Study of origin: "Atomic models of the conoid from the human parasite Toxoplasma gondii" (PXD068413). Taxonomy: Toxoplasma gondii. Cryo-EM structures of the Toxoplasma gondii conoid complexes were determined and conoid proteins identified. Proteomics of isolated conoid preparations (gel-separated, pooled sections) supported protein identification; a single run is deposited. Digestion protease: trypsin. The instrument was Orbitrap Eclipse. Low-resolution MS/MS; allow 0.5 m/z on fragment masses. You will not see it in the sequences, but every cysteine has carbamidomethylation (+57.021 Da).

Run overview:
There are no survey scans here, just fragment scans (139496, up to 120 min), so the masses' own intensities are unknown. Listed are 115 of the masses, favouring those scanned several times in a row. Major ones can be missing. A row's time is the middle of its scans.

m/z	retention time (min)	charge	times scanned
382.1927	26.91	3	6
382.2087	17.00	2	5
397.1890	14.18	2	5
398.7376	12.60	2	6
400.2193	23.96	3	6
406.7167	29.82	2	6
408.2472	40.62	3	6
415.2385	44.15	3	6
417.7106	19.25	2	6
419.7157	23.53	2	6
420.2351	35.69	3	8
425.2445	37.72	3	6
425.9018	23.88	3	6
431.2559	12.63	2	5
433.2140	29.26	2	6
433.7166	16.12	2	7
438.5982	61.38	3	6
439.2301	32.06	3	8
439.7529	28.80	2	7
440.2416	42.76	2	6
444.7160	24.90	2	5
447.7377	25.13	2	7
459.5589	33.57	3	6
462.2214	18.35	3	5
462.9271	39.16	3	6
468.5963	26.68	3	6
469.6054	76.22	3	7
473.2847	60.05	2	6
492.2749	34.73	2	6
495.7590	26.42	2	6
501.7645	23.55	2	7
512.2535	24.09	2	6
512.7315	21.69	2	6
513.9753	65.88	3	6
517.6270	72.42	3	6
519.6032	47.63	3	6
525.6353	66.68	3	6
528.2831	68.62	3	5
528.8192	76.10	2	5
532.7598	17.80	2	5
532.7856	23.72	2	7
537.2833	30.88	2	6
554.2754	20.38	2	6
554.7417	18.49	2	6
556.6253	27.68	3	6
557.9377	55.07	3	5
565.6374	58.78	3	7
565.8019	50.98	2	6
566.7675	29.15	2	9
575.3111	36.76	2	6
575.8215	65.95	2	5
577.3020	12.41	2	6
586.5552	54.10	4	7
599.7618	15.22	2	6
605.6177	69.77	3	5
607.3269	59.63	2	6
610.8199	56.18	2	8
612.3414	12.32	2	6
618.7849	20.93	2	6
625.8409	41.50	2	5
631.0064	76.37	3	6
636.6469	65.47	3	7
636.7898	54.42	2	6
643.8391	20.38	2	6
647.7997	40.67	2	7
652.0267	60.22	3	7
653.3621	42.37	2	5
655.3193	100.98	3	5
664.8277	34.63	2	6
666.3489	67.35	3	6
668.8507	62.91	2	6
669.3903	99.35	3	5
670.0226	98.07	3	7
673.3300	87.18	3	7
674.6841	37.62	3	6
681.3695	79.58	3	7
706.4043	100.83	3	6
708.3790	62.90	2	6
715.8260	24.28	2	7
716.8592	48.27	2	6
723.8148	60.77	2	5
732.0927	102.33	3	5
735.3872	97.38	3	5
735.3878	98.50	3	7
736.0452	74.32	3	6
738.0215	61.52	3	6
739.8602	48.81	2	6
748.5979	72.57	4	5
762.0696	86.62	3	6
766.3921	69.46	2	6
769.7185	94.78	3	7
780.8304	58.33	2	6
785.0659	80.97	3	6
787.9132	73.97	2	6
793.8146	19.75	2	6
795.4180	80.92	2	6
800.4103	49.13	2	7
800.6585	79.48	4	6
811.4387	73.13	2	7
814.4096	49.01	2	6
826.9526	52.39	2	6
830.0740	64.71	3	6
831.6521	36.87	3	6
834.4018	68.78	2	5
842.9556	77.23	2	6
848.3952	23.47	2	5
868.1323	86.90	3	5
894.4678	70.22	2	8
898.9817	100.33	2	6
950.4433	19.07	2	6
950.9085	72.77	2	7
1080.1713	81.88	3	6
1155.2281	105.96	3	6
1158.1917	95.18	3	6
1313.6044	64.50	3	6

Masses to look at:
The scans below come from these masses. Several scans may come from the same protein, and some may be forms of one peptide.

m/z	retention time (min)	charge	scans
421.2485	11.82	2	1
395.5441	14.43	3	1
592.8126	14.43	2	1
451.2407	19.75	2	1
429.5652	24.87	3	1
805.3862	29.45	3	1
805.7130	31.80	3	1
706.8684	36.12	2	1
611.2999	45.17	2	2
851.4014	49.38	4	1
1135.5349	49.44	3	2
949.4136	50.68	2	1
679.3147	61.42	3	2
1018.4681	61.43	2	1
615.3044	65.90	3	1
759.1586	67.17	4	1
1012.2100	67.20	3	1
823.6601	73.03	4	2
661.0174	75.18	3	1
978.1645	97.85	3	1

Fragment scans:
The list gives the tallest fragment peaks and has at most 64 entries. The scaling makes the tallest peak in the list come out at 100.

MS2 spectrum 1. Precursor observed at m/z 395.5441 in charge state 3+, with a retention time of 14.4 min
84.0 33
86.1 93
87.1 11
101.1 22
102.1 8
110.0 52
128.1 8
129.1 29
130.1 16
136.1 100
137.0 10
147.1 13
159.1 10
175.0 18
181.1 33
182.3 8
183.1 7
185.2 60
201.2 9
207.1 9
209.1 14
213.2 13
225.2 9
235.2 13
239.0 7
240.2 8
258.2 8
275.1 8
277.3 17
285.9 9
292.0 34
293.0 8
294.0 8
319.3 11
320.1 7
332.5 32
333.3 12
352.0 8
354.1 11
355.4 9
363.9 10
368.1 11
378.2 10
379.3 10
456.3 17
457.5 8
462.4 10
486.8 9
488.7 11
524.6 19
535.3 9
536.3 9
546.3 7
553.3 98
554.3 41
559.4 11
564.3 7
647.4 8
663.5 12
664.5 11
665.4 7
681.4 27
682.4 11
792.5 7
Fragment ions:
175.0 → y1 +R
319.3 → y3 +GS
456.3 → y4 +H
553.3 → y5 +P
277.3 → y5++
681.4 → y6 +Q
486.8 → y8++ +YQ
213.2 → b2 +LV
462.4 → b8++
792.5 → y7-NH3
185.2 → a2 or y5+++
536.3 → y9++ or y5-NH3
86.1 → imm L/I
110.0 → imm H
136.1 → imm Y
554.3 → y5 13C
682.4 → y6 13C
Shortlist:
1) LVYQQPHGSR [0.99]

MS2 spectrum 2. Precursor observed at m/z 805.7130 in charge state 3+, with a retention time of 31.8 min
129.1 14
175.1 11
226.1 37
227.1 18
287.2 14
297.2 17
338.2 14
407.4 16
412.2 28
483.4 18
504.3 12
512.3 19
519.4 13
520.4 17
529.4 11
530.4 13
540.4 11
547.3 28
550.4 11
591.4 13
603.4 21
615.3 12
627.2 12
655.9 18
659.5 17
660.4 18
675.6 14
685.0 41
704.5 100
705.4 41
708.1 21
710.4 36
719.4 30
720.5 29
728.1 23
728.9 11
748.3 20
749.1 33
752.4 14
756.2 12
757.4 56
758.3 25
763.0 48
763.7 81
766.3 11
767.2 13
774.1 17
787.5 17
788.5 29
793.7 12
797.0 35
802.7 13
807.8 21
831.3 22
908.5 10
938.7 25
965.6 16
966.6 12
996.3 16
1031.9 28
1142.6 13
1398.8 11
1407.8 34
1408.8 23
Fragment ions:
175.1 → y1 +R
504.3 → y6
603.4 → y7 +V
908.5 → y10 +PHA
965.6 → y11 +G
483.4 → y11++
591.4 → y13++ +TD
655.9 → y14++ +E
1407.8 → y15 +P
704.5 → y15++
802.7 → y17++ +PV
831.3 → y18++ +G
938.7 → y21++ +GGT
996.3 → y22++ +N[+0.9840]
1031.9 → y23++ +A
129.1 → b2 +GA
226.1 → b3 +P
540.4 → b6 +QAN[+0.9840]
659.5 → b15-H2O++
512.3 → a6
966.6 → y11 13C
1408.8 → y15 13C
Shortlist:
1) GAPQAN[+0.9840]GGTGPVPETDGPHAVGASGGR [0.85]
2) something unlisted [0.15]

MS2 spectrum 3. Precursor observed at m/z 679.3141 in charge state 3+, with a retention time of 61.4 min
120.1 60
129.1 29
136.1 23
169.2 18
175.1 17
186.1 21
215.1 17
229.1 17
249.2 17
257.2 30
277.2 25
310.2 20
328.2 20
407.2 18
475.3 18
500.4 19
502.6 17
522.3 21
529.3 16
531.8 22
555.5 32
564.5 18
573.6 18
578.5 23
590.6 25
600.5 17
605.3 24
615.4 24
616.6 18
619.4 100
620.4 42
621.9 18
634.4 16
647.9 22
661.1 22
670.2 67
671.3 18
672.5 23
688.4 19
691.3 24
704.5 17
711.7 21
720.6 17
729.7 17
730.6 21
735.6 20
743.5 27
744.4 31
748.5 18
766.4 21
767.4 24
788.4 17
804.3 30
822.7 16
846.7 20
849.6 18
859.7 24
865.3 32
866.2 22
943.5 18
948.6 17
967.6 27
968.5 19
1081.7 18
Fragment ions:
407.2 → y3 +LM[+15.9949]K
522.3 → y4 +D
619.4 → y5 +P
766.4 → y6 +F
1081.7 → y9 +DEA
720.6 → y13++
129.1 → b2 +AG
186.1 → b3 +G
257.2 → b4 +A
328.2 → b5 +A
600.5 → b14++
948.6 → y8-H2O
310.2 → b5-H2O or y5++
120.1 → imm F
620.4 → y5 13C
Shortlist:
1) AGGAAPATGSVDDEAFPDLM[+15.9949]K [0.99]

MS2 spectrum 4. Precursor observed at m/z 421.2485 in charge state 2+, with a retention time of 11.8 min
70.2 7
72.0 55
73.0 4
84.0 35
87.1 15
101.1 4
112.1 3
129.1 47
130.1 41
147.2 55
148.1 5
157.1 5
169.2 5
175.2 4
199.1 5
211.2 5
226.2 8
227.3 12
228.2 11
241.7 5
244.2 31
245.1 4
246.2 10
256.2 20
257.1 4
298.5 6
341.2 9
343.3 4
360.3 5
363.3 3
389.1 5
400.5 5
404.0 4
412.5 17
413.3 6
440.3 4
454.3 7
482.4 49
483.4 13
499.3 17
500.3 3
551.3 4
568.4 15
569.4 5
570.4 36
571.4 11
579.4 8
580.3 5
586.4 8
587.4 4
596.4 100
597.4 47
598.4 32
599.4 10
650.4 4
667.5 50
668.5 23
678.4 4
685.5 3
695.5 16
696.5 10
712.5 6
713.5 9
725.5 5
Fragment ions:
343.3 → y3 +PVK
667.5 → y6 +APR
175.2 → b2 +SS
695.5 → b7
129.1 → y1-H2O
650.4 → y6-NH3
157.1 → b2-H2O
678.4 → b7-NH3
568.4 → a6
147.2 → y1 or a2
246.2 → y2 or b3
499.3 → b5 or y4
579.4 → y5-NH3 or b6-NH3
596.4 → y5 or b6
412.5 → p-H2O++
70.2 → imm P
72.0 → imm V
668.5 → y6 13C
Shortlist:
1) SSAPRPVK [0.90]
2) RVPENVK [0.05]

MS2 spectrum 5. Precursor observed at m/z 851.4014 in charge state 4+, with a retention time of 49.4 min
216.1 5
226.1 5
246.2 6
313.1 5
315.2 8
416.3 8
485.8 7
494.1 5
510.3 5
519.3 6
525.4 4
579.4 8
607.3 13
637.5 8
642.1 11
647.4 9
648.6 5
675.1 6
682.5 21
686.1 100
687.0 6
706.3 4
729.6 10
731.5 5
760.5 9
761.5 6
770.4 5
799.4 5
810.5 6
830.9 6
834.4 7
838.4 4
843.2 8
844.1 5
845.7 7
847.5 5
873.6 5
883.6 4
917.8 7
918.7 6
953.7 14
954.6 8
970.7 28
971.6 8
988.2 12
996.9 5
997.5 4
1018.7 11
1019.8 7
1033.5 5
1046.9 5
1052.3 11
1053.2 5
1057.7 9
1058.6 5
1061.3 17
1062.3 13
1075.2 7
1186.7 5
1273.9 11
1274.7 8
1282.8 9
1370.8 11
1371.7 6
Fragment ions:
519.3 → y5
647.4 → y6 +Q
760.5 → y7 +L
873.6 → y8 +L
970.7 → y9 +P
485.8 → y9++
1057.7 → y10 +S
1282.8 → y13 +PGA
642.1 → y13++
216.1 → b2 +SQ
1033.5 → b9
810.5 → b15++
953.7 → b19++
1061.3 → b21++ +SQ
883.6 → y19-H2O++
731.5 → b7-H2O
1052.3 → b21-H2O++
988.2 → b20-H2O++ or y21-NH3++
971.6 → y9 13C
1058.6 → y10 13C
Shortlist:
1) SQGGQQYFHGAYSHASGAASQPGASPLLQGGTER [0.90]

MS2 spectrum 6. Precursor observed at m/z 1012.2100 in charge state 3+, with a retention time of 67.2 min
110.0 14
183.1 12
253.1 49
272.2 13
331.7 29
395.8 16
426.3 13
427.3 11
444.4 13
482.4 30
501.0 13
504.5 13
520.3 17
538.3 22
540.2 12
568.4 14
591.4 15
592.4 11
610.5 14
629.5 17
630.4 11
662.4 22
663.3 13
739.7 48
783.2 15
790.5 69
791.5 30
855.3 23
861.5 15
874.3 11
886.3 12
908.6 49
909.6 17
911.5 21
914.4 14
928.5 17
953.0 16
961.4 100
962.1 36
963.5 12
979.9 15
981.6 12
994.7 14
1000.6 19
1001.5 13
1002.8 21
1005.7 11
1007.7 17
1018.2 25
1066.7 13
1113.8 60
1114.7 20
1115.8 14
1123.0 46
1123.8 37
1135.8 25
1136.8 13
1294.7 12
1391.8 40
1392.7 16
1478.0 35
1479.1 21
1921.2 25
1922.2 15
Fragment ions:
272.2 → y2 +PR
482.4 → y4 +PL
610.5 → y5 +K
908.6 → y8 +GLQ
1007.7 → y9 +V
504.5 → y9++
540.2 → y10++ +A
1135.8 → y11 +G
568.4 → y11++
1478.0 → y15
739.7 → y15++
783.2 → y16++ +S
855.3 → y18++ +GS
1921.2 → y20 +PD
961.4 → y20++
1123.0 → y23++ +PLL
253.1 → b2 +HD
520.3 → b5 +PGL
591.4 → b6 +A
662.4 → b7 +A
331.7 → b7++
790.5 → b8 +Q
395.8 → b8++
444.4 → b9++ +P
1000.6 → b10 +L
501.0 → b10++
1113.8 → b11 +L
914.4 → b19++
791.5 → b8 13C
909.6 → y8 13C
1001.5 → b10 13C
1114.7 → b11 13C
1136.8 → y11 13C
1479.1 → y15 13C
1922.2 → y20 13C
Shortlist:
1) HDPGLAAQPLLPDGSSPSSAGAVGLQKPLPR selected as M+1 [0.99]

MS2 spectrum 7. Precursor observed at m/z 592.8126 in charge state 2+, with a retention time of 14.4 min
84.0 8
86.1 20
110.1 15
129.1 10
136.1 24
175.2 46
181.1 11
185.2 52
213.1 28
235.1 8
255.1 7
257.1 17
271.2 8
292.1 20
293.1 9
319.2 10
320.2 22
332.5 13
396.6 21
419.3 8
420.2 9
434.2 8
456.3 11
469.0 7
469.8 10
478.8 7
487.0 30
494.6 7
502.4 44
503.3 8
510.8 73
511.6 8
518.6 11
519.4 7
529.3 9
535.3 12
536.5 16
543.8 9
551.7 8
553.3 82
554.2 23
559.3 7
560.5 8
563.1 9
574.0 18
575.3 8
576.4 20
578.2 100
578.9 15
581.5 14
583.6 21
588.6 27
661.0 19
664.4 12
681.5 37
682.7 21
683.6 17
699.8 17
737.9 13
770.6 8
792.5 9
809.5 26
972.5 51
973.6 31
The same neutral mass as scan 1, at another charge and at about the same time. Shared peaks include scan 1's b2, y1, y3, y4, y5, y6 and y8++.
Fragment ions:
175.2 → y1 +R
319.2 → y3 +GS
456.3 → y4 +H
553.3 → y5 +P
681.5 → y6 +Q
809.5 → y7 +Q
972.5 → y8 +Y
487.0 → y8++
536.5 → y9++ +V
213.1 → b2 +LV
535.3 → y5-H2O
185.2 → a2
110.1 → imm H
136.1 → imm Y
554.2 → y5 13C
973.6 → y8 13C
Shortlist:
1) LVYQQPHGSR [0.99]

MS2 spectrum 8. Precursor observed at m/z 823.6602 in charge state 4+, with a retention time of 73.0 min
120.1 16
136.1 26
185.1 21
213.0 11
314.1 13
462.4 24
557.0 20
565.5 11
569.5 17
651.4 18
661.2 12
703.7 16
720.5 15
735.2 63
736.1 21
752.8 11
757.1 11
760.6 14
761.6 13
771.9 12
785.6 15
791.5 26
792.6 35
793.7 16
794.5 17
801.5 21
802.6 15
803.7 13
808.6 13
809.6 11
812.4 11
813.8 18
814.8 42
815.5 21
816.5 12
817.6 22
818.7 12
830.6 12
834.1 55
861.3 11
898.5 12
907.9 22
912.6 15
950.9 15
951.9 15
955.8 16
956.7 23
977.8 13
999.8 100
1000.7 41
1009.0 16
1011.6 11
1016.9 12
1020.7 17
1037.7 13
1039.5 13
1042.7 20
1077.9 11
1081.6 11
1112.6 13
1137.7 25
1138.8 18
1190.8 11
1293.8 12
Fragment ions:
815.5 → y8
912.6 → y9 +P
1137.7 → y12 +PGA
569.5 → y12++
735.2 → y15++ +PPH
785.6 → y16++ +T
834.1 → y17++ +P
907.9 → y18++ +F
999.8 → y20++ +PS
462.4 → b5
1293.8 → b12
1009.0 → b19++
1077.9 → b20++ +H
1011.6 → b10-H2O
1112.6 → b11-H2O
120.1 → imm F
136.1 → imm Y
816.5 → y8 13C
1138.8 → y12 13C
Shortlist:
1) VPPPAPPPM[+15.9949]ETYPSFPTPPHPGAPGPAGPNFR selected as M+1 [0.90]

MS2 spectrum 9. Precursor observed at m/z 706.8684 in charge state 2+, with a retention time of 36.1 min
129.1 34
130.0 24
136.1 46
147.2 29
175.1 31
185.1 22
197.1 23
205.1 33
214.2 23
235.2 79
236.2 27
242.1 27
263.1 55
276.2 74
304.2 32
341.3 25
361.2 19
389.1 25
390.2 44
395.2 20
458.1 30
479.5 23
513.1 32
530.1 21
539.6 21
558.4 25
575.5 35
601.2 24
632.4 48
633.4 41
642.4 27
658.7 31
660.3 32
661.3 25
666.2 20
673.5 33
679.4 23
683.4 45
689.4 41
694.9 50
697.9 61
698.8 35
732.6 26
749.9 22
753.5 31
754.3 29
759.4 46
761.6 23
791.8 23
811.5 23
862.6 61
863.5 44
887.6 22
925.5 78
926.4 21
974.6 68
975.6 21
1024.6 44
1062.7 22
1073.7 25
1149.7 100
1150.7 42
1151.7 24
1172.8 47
Fragment ions:
175.1 → y1 +R
304.2 → y2 +E
683.4 → y5 +HLE
811.5 → y6 +Q
925.5 → y7 +N
1024.6 → y8 +V
513.1 → y8++
205.1 → b2 +FG
276.2 → b3 +A
697.9 → p-H2O++
926.4 → y7 13C
Shortlist:
1) FGALVNQHLEER [0.99]

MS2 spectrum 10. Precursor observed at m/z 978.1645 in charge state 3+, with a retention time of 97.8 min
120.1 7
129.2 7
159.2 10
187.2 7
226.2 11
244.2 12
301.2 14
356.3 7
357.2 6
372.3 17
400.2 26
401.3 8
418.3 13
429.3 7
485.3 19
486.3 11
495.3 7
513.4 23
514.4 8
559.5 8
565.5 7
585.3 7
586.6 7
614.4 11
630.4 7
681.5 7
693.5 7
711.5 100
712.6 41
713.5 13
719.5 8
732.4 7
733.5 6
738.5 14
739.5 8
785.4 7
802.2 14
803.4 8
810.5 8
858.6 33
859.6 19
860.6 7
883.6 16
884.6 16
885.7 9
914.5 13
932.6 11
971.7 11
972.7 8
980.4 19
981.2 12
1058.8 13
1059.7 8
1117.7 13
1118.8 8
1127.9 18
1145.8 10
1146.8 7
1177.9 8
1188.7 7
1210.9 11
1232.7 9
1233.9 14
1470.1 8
Fragment ions:
418.3 → y4
614.4 → y6 +PV
711.5 → y7 +P
356.3 → y7++
858.6 → y8 +F
971.7 → y9 +L
1058.8 → y10 +S
1145.8 → y11 +S
1232.7 → y12 +S
1210.9 → y24++
244.2 → b2 +GW
301.2 → b3 +G
400.2 → b4 +V
513.4 → b5 +I
738.5 → b7 +PQ
129.2 → y1-H2O
693.5 → y7-H2O
226.2 → b2-H2O
495.3 → b5-H2O
372.3 → a4
485.3 → a5
120.1 → imm F
159.2 → imm W
514.4 → b5 13C
712.6 → y7 13C
739.5 → b7 13C
859.6 → y8 13C
1059.7 → y10 13C
1146.8 → y11 13C
Shortlist:
1) GWGVIPQPATSVESSGM[+15.9949]SSSLFPPVSALK [0.90]

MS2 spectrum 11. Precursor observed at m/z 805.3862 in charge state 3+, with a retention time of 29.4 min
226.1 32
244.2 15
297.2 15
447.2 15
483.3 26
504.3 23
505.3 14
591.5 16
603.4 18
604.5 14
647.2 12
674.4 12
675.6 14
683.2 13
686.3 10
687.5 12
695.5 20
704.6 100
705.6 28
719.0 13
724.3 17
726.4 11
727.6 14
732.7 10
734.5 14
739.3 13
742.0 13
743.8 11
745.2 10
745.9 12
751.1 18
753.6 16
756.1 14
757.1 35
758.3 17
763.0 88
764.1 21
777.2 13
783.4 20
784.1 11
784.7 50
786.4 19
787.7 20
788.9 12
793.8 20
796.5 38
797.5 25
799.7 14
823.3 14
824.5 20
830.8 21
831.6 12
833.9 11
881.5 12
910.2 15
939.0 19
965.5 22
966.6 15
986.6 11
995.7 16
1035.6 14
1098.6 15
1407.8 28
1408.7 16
Relative to scan 2, this peptide measures about 0.98 Da lighter. Recurring here: scan 2's b3, y6, y7, y11, y11++, y13++, y15 and y15++.
Fragment ions:
447.2 → y5
504.3 → y6 +G
603.4 → y7 +V
674.4 → y8 +A
965.5 → y11 +GPH
483.3 → y11++
591.5 → y13++ +TD
1407.8 → y15 +PE
704.6 → y15++
830.8 → y18++ +GPV
881.5 → y19++ +T
910.2 → y20++ +G
995.7 → y22++ +NG
763.0 → y25+++ +PQA
226.1 → b3 +GAP
799.7 → p-H2O+++
966.6 → y11 13C
1408.7 → y15 13C
Shortlist:
1) GAPQANGGTGPVPETDGPHAVGASGGR [0.99]

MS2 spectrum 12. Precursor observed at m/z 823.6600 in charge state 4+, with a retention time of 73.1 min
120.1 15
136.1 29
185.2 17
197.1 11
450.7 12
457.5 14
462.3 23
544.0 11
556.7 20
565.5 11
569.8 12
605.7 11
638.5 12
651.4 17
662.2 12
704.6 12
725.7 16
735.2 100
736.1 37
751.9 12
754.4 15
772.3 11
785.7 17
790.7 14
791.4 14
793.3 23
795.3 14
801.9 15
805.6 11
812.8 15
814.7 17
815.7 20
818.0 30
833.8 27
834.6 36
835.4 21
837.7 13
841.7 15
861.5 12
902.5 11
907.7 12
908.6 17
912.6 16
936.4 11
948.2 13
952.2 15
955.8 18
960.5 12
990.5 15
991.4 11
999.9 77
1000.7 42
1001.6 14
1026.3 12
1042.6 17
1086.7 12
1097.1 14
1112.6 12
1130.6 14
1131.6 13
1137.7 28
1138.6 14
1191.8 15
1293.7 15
Fragment ions:
912.6 → y9
1137.7 → y12 +PGA
735.2 → y15++ +PPH
785.7 → y16++ +T
907.7 → y18++ +FP
605.7 → y18+++
197.1 → b2 +VP
462.3 → b5 +PPA
1130.6 → b11
1293.7 → b12 +Y
861.5 → b16++
960.5 → b18++ +TP
1112.6 → b11-H2O
999.9 → y20++ or y29+++
120.1 → imm F
136.1 → imm Y
1138.6 → y12 13C
Shortlist:
1) VPPPAPPPM[+15.9949]ETYPSFPTPPHPGAPGPAGPNFR selected as M+1 [0.85]
2) something unlisted [0.15]

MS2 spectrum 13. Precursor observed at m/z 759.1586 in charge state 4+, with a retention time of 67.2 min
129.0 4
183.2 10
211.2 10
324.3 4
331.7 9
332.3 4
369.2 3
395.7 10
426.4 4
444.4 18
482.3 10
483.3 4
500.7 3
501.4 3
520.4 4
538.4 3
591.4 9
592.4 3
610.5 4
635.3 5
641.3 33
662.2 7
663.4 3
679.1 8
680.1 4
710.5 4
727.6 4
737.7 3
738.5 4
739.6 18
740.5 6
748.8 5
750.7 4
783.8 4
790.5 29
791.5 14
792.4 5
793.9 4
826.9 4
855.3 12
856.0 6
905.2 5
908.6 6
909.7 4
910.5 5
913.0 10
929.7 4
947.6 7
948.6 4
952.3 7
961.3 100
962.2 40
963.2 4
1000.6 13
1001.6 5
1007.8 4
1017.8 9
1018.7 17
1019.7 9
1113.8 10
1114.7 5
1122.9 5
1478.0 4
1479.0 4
Fragment ions:
482.3 → y4
610.5 → y5 +K
738.5 → y6 +Q
426.4 → y7++ +L
908.6 → y8 +G
1007.8 → y9 +V
1478.0 → y15
739.6 → y15++
826.9 → y17++ +SS
855.3 → y18++ +G
913.0 → y19++ +D
961.3 → y20++ +P
641.3 → y20+++
1017.8 → y21++ +L
679.1 → y21+++
1122.9 → y23++ +PL
520.4 → b5
591.4 → b6 +A
662.2 → b7 +A
331.7 → b7++
790.5 → b8 +Q
395.7 → b8++
444.4 → b9++ +P
1000.6 → b10 +L
1113.8 → b11 or y23-H2O++
483.3 → y4 13C
791.5 → b8 13C
909.7 → y8 13C
1001.6 → b10 13C
1479.0 → y15 13C
Shortlist:
1) HDPGLAAQPLLPDGSSPSSAGAVGLQKPLPR [0.99]

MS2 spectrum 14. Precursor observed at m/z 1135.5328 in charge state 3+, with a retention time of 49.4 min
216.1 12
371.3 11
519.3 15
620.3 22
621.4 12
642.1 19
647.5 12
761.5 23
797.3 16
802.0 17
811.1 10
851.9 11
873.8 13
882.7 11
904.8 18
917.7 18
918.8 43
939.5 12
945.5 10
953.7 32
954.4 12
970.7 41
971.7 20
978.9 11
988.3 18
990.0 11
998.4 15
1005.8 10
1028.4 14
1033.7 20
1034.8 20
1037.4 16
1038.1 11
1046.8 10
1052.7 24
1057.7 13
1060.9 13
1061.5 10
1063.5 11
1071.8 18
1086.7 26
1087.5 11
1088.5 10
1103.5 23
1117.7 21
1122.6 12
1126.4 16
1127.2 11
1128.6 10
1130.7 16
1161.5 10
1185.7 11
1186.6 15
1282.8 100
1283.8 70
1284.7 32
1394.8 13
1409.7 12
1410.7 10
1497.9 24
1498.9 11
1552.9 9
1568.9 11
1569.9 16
Fragment ions:
519.3 → y5
647.5 → y6 +Q
970.7 → y9 +PLL
1057.7 → y10 +S
1128.6 → y11 +A
1282.8 → y13 +PG
642.1 → y13++
1497.9 → y15 +SQ
1568.9 → y16 +A
1063.5 → y32+++
216.1 → b2 +SQ
1033.7 → b9
1161.5 → b11 +GA
882.7 → b17++
953.7 → b19++ +AA
873.8 → y8 or b17-H2O++
1185.7 → y12 or y25++
971.7 → y9 13C
1283.8 → y13 13C
1498.9 → y15 13C
Shortlist:
1) SQGGQQYFHGAYSHASGAASQPGASPLLQGGTER selected as M+2 [0.75]
2) SQGGQQYFHGAYSHASGAASQ[+0.9840]PGASPLLQGGTER selected as M+1 [0.10]
3) something unlisted [0.15]

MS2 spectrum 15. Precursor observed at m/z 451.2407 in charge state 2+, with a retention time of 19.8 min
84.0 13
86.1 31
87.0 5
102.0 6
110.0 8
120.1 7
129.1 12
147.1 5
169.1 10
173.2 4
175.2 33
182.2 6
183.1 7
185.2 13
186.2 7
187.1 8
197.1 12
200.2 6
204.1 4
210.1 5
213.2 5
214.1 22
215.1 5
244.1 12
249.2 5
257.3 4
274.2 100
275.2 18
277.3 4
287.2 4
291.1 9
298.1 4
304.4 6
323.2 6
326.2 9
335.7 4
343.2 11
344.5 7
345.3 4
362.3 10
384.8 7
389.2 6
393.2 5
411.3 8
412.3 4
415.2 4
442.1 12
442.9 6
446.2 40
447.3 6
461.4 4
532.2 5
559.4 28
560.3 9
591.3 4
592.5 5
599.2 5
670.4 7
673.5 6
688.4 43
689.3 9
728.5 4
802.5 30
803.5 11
Fragment ions:
175.2 → y1 +R
274.2 → y2 +V
389.2 → y3 +D
446.2 → y4 +G
559.4 → y5 +L
688.4 → y6 +E
802.5 → y7 +N
214.1 → b2 +VN
343.2 → b3 +E
670.4 → y6-H2O
197.1 → b2-NH3
326.2 → b3-NH3
442.1 → p-H2O++
86.1 → imm L/I
447.3 → y4 13C
560.3 → y5 13C
689.3 → y6 13C
803.5 → y7 13C
Shortlist:
1) VNELGDVR [0.99]

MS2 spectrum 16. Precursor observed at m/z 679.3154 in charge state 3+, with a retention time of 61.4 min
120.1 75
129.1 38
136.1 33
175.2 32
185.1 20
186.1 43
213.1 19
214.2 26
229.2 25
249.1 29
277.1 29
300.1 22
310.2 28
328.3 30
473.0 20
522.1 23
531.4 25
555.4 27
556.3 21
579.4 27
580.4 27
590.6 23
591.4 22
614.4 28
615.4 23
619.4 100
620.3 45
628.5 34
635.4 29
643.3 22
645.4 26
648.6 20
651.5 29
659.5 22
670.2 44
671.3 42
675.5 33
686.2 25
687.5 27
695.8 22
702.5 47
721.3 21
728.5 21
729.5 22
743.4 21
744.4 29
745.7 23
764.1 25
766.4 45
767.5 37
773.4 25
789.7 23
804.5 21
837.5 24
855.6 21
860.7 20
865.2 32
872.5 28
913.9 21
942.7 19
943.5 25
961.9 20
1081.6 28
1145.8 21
Same precursor as scan 3 and at about the same time. The peaks in common include scan 3's b3, b5, y4, y5, y6 and y9.
Fragment ions:
522.1 → y4
619.4 → y5 +P
766.4 → y6 +F
837.5 → y7 +A
1081.6 → y9 +DE
648.6 → y11++ +VD
186.1 → b3 +AGG
328.3 → b5 +AA
277.1 → y2-NH3
579.4 → b8-H2O
229.2 → a4
129.1 → b2 or y1-H2O
310.2 → b5-H2O or y5++
120.1 → imm F
620.3 → y5 13C
Shortlist:
1) AGGAAPATGSVDDEAFPDLM[+15.9949]K [0.90]

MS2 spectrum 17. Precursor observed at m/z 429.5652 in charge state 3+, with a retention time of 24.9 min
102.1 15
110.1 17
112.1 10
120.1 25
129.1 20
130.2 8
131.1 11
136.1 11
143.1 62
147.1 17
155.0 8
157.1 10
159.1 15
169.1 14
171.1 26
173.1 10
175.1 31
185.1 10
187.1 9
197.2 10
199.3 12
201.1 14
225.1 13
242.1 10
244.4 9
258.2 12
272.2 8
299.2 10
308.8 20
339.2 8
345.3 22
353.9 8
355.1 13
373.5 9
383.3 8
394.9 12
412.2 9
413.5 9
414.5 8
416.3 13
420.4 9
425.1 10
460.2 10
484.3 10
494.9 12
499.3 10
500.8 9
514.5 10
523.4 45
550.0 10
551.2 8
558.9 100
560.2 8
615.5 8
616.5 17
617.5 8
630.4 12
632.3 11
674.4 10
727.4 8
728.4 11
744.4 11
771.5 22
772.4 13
Fragment ions:
175.1 → y1 +R
345.3 → y3 +GL
460.2 → y4 +D
616.5 → y5 +R
394.9 → y7++ +GD
494.9 → y9++ +TV
523.4 → y10++ +G
558.9 → y11++ +A
615.5 → y12++ +L
171.1 → b2 +GL
242.1 → b3 +A
299.2 → b4 +G
499.3 → b6 +TV
157.1 → y1-H2O
383.3 → b5-NH3
143.1 → a2
617.5 → y5 13C
Shortlist:
1) GLAGTVGDRDGLR [0.99]

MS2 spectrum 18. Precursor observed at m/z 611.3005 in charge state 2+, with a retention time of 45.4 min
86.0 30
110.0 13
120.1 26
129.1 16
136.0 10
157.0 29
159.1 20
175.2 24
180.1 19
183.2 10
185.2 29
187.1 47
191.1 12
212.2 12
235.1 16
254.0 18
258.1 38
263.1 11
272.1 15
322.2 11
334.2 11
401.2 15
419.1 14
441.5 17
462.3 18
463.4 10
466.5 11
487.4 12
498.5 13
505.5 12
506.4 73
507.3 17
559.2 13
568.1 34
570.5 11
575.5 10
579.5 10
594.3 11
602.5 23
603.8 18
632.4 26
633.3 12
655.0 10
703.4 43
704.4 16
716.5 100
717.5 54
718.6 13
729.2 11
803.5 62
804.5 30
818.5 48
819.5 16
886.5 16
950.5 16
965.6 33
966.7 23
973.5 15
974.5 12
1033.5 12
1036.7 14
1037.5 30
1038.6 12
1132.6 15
Fragment ions:
175.2 → y1 +R
322.2 → y2 +F
506.4 → y4 +PS
716.5 → y6 +PL
803.5 → y7 +S
950.5 → y8 +M[+15.9949]
1037.5 → y9 +S
568.1 → y10++ +P
185.2 → b2 +SP
272.1 → b3 +S
419.1 → b4 +M[+15.9949]
401.2 → b4-H2O
602.5 → p-H2O++
86.0 → imm L/I
120.1 → imm F
507.3 → y4 13C
717.5 → y6 13C
804.5 → y7 13C
1038.6 → y9 13C
Shortlist:
1) SPSM[+15.9949]SPLPSFR [0.99]

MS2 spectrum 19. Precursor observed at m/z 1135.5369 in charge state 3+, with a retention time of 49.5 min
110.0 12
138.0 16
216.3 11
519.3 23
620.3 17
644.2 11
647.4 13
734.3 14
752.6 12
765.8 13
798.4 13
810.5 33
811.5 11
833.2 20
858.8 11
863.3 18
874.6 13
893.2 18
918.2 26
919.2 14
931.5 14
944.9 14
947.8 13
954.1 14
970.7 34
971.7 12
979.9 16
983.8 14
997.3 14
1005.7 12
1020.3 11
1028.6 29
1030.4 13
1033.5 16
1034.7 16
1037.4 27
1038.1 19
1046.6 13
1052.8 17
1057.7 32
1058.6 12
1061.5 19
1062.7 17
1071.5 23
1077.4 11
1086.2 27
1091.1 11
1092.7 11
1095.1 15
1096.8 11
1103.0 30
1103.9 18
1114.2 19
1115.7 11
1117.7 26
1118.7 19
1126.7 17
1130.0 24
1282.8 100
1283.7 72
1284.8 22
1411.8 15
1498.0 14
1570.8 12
Fragment ions:
519.3 → y5
647.4 → y6 +Q
970.7 → y9 +PLL
1057.7 → y10 +S
1282.8 → y13 +PGA
1498.0 → y15 +SQ
216.3 → b2 +SQ
1033.5 → b9
1411.8 → b13
810.5 → b15++ +HA
918.2 → b18++ +SGA
997.3 → b20++ +AS
110.0 → imm H
971.7 → y9 13C
1058.6 → y10 13C
1283.7 → y13 13C
Shortlist:
1) SQGGQQYFHGAYSHASGAASQPGASPLLQGGTER selected as M+2 [0.85]
2) something unlisted [0.15]

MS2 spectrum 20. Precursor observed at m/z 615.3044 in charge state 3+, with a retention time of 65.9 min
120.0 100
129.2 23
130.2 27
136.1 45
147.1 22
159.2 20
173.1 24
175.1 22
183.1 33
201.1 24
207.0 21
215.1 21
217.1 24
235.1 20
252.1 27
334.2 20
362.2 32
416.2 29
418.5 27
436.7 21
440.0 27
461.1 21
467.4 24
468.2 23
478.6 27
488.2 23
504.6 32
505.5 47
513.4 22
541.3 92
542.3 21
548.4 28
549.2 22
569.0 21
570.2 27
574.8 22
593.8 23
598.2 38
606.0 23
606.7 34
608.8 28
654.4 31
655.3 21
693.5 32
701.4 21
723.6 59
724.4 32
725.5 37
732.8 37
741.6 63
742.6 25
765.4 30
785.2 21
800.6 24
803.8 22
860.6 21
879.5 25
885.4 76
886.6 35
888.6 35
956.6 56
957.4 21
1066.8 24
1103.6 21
Fragment ions:
147.1 → y1 +K
725.5 → y6
885.4 → y7 +C
956.6 → y8 +A
1103.6 → y9 +F
541.3 → b5
654.4 → b6 +I
741.6 → b7 +S
888.6 → b8 +F
130.2 → y1-NH3
513.4 → a5
129.2 → a1 or y1-H2O
120.0 → imm F
542.3 → b5 13C
742.6 → b7 13C
886.6 → y7 13C
957.4 → y8 13C
Shortlist:
1) RAEAIISFACEQFSSK [0.99]

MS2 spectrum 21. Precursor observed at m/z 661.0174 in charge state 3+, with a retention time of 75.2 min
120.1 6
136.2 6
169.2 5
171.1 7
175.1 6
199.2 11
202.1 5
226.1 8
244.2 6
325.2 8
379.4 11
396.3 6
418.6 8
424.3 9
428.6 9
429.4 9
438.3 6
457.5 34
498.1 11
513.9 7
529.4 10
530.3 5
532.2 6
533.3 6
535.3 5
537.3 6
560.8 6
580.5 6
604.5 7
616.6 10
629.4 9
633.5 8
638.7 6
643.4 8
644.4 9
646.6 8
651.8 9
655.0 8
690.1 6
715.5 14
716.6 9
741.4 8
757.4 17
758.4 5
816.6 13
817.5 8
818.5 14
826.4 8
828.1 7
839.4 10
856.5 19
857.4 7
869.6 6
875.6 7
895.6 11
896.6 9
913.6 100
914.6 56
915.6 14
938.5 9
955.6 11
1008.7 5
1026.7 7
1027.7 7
Fragment ions:
529.4 → y4
644.4 → y5 +D
715.5 → y6 +A
816.6 → y7 +T
913.6 → y8 +P
457.5 → y8++
1026.7 → y9 +I
513.9 → y9++
202.1 → b2 +NS
532.2 → b5 +SDQ
629.4 → b6 +P
757.4 → b7 +Q
379.4 → b7++
856.5 → b8 +V
955.6 → b9 +V
1008.7 → y9-H2O
938.5 → b9-NH3
758.4 → b7 13C
817.5 → y7 13C
857.4 → b8 13C
914.6 → y8 13C
Shortlist:
1) NSSDQPQVVIPTADLIQR [0.99]

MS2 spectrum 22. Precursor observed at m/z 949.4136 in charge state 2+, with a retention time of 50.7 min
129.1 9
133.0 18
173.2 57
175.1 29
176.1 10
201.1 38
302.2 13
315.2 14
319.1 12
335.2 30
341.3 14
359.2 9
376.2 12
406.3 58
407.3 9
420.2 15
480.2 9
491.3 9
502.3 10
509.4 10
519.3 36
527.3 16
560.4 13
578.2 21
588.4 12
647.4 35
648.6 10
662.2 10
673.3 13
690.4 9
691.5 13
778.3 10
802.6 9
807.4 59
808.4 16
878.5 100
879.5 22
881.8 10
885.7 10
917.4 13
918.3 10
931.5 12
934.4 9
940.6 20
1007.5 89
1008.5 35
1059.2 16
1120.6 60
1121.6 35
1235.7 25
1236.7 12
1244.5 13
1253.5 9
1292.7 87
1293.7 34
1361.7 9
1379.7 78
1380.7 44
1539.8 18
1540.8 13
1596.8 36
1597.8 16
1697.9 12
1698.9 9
Fragment ions:
175.1 → y1 +R
335.2 → y2 +C
406.3 → y3 +A
647.4 → y5 +QL
807.4 → y6 +C
878.5 → y7 +A
1007.5 → y8 +E
1120.6 → y9 +L
1235.7 → y10 +D
1292.7 → y11 +G
1379.7 → y12 +S
690.4 → y12++
1539.8 → y13 +C
1596.8 → y14 +G
1697.9 → y15 +T
201.1 → b2 +SI
302.2 → b3 +T
359.2 → b4 +G
778.3 → b8
341.3 → b4-H2O
588.4 → b6-H2O
173.2 → a2
491.3 → a5
502.3 → y4-NH3 or b5-NH3
519.3 → b5 or y4
1361.7 → b13-H2O or y12-H2O
940.6 → p-H2O++
407.3 → y3 13C
648.6 → y5 13C
808.4 → y6 13C
879.5 → y7 13C
1008.5 → y8 13C
1121.6 → y9 13C
1236.7 → y10 13C
1293.7 → y11 13C
1380.7 → y12 13C
1540.8 → y13 13C
1597.8 → y14 13C
1698.9 → y15 13C
Shortlist:
1) SITGCSGDLEACQLACR [0.99]

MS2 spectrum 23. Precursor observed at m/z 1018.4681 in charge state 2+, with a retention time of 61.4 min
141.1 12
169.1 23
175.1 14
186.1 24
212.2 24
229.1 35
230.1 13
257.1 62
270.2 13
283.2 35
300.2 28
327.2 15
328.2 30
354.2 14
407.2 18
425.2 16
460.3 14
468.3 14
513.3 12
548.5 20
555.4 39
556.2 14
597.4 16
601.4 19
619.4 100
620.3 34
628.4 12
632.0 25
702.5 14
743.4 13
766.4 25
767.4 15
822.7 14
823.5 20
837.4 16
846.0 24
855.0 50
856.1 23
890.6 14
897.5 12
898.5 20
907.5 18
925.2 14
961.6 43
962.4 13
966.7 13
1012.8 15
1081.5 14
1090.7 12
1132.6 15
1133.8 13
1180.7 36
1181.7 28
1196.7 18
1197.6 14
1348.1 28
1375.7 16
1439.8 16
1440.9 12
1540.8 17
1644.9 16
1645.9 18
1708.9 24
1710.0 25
Same neutral mass as scan 3, at another charge and at about the same time. Shared peaks include that scan's b3, b4, b5, y5, y6 and y9.
Fragment ions:
619.4 → y5
766.4 → y6 +F
837.4 → y7 +A
1081.5 → y9 +DE
1196.7 → y10 +D
1540.8 → y14
1708.9 → y16 +PA
855.0 → y16++
890.6 → y17++ +A
186.1 → b3 +AGG
257.1 → b4 +A
328.2 → b5 +A
425.2 → b6 +P
597.4 → b8 +AT
601.4 → y5-H2O
846.0 → y16-H2O++
169.1 → b3-NH3
229.1 → a4
300.2 → a5
468.3 → a7
407.2 → b6-H2O or y3
620.3 → y5 13C
767.4 → y6 13C
1197.6 → y10 13C
1710.0 → y16 13C
Shortlist:
1) AGGAAPATGSVDDEAFPDLM[+15.9949]K [0.99]

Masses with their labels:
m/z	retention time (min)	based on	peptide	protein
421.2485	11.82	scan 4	SSAPRPVK	Uncharacterized protein (S8G2W7)
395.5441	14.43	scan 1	LVYQQPHGSR	Uncharacterized protein (S8GEN9)
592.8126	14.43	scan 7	LVYQQPHGSR	Uncharacterized protein (S8GEN9)
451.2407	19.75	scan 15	VNELGDVR	Uncharacterized protein (S8GEN9)
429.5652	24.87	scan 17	GLAGTVGDRDGLR	Uncharacterized protein (S8G2W7)
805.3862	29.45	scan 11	GAPQANGGTGPVPETDGPHAVGASGGR	Uncharacterized protein (S8G2W7)
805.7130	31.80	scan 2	GAPQAN[+0.9840]GGTGPVPETDGPHAVGASGGR	Uncharacterized protein (S8G2W7)
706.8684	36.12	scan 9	FGALVNQHLEER	Uncharacterized protein (S8G2W7)
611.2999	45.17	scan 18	SPSM[+15.9949]SPLPSFR	Uncharacterized protein (S8GEN9)
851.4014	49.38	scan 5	SQGGQQYFHGAYSHASGAASQPGASPLLQGGTER	Uncharacterized protein (S8G2W7)
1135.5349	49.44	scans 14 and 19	SQGGQQYFHGAYSHASGAASQPGASPLLQGGTER selected as M+2	Uncharacterized protein (S8G2W7)
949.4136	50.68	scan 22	SITGCSGDLEACQLACR	Uncharacterized protein (S8GEN9)
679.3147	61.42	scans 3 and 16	AGGAAPATGSVDDEAFPDLM[+15.9949]K	Uncharacterized protein (S8G2W7)
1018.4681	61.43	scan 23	AGGAAPATGSVDDEAFPDLM[+15.9949]K	Uncharacterized protein (S8G2W7)
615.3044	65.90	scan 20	RAEAIISFACEQFSSK	Uncharacterized protein (S8GEN9)
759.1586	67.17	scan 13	HDPGLAAQPLLPDGSSPSSAGAVGLQKPLPR	Uncharacterized protein (S8G2W7)
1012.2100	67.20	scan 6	HDPGLAAQPLLPDGSSPSSAGAVGLQKPLPR selected as M+1	Uncharacterized protein (S8G2W7)
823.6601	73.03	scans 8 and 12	VPPPAPPPM[+15.9949]ETYPSFPTPPHPGAPGPAGPNFR selected as M+1	Uncharacterized protein (S8G2W7)
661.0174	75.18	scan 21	NSSDQPQVVIPTADLIQR	Uncharacterized protein (S8GEN9)
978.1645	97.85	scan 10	GWGVIPQPATSVESSGM[+15.9949]SSSLFPPVSALK	Uncharacterized protein (S8G2W7)

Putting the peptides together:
- Scans 1, 7, 15, 18, 20, 21 and 22: 6 peptides of Uncharacterized protein (TGME49_223780, S8GEN9). These scans cover residues 1588-1605, 1610-1617, 1632-1648, 1653-1662, 1755-1770 and 1868-1878 of its 1881 residues.
- Scans 2, 3, 4, 5, 6, 8, 9, 10, 11, 12, 13, 14, 16, 17, 19 and 23: 9 peptides of Uncharacterized protein (TGME49_313270, S8G2W7). These scans cover residues 24-31, 53-81, 311-331, 480-511, 883-895, 998-1009, 1129-1159, 1170-1196 and 1258-1291 of its 2799 residues.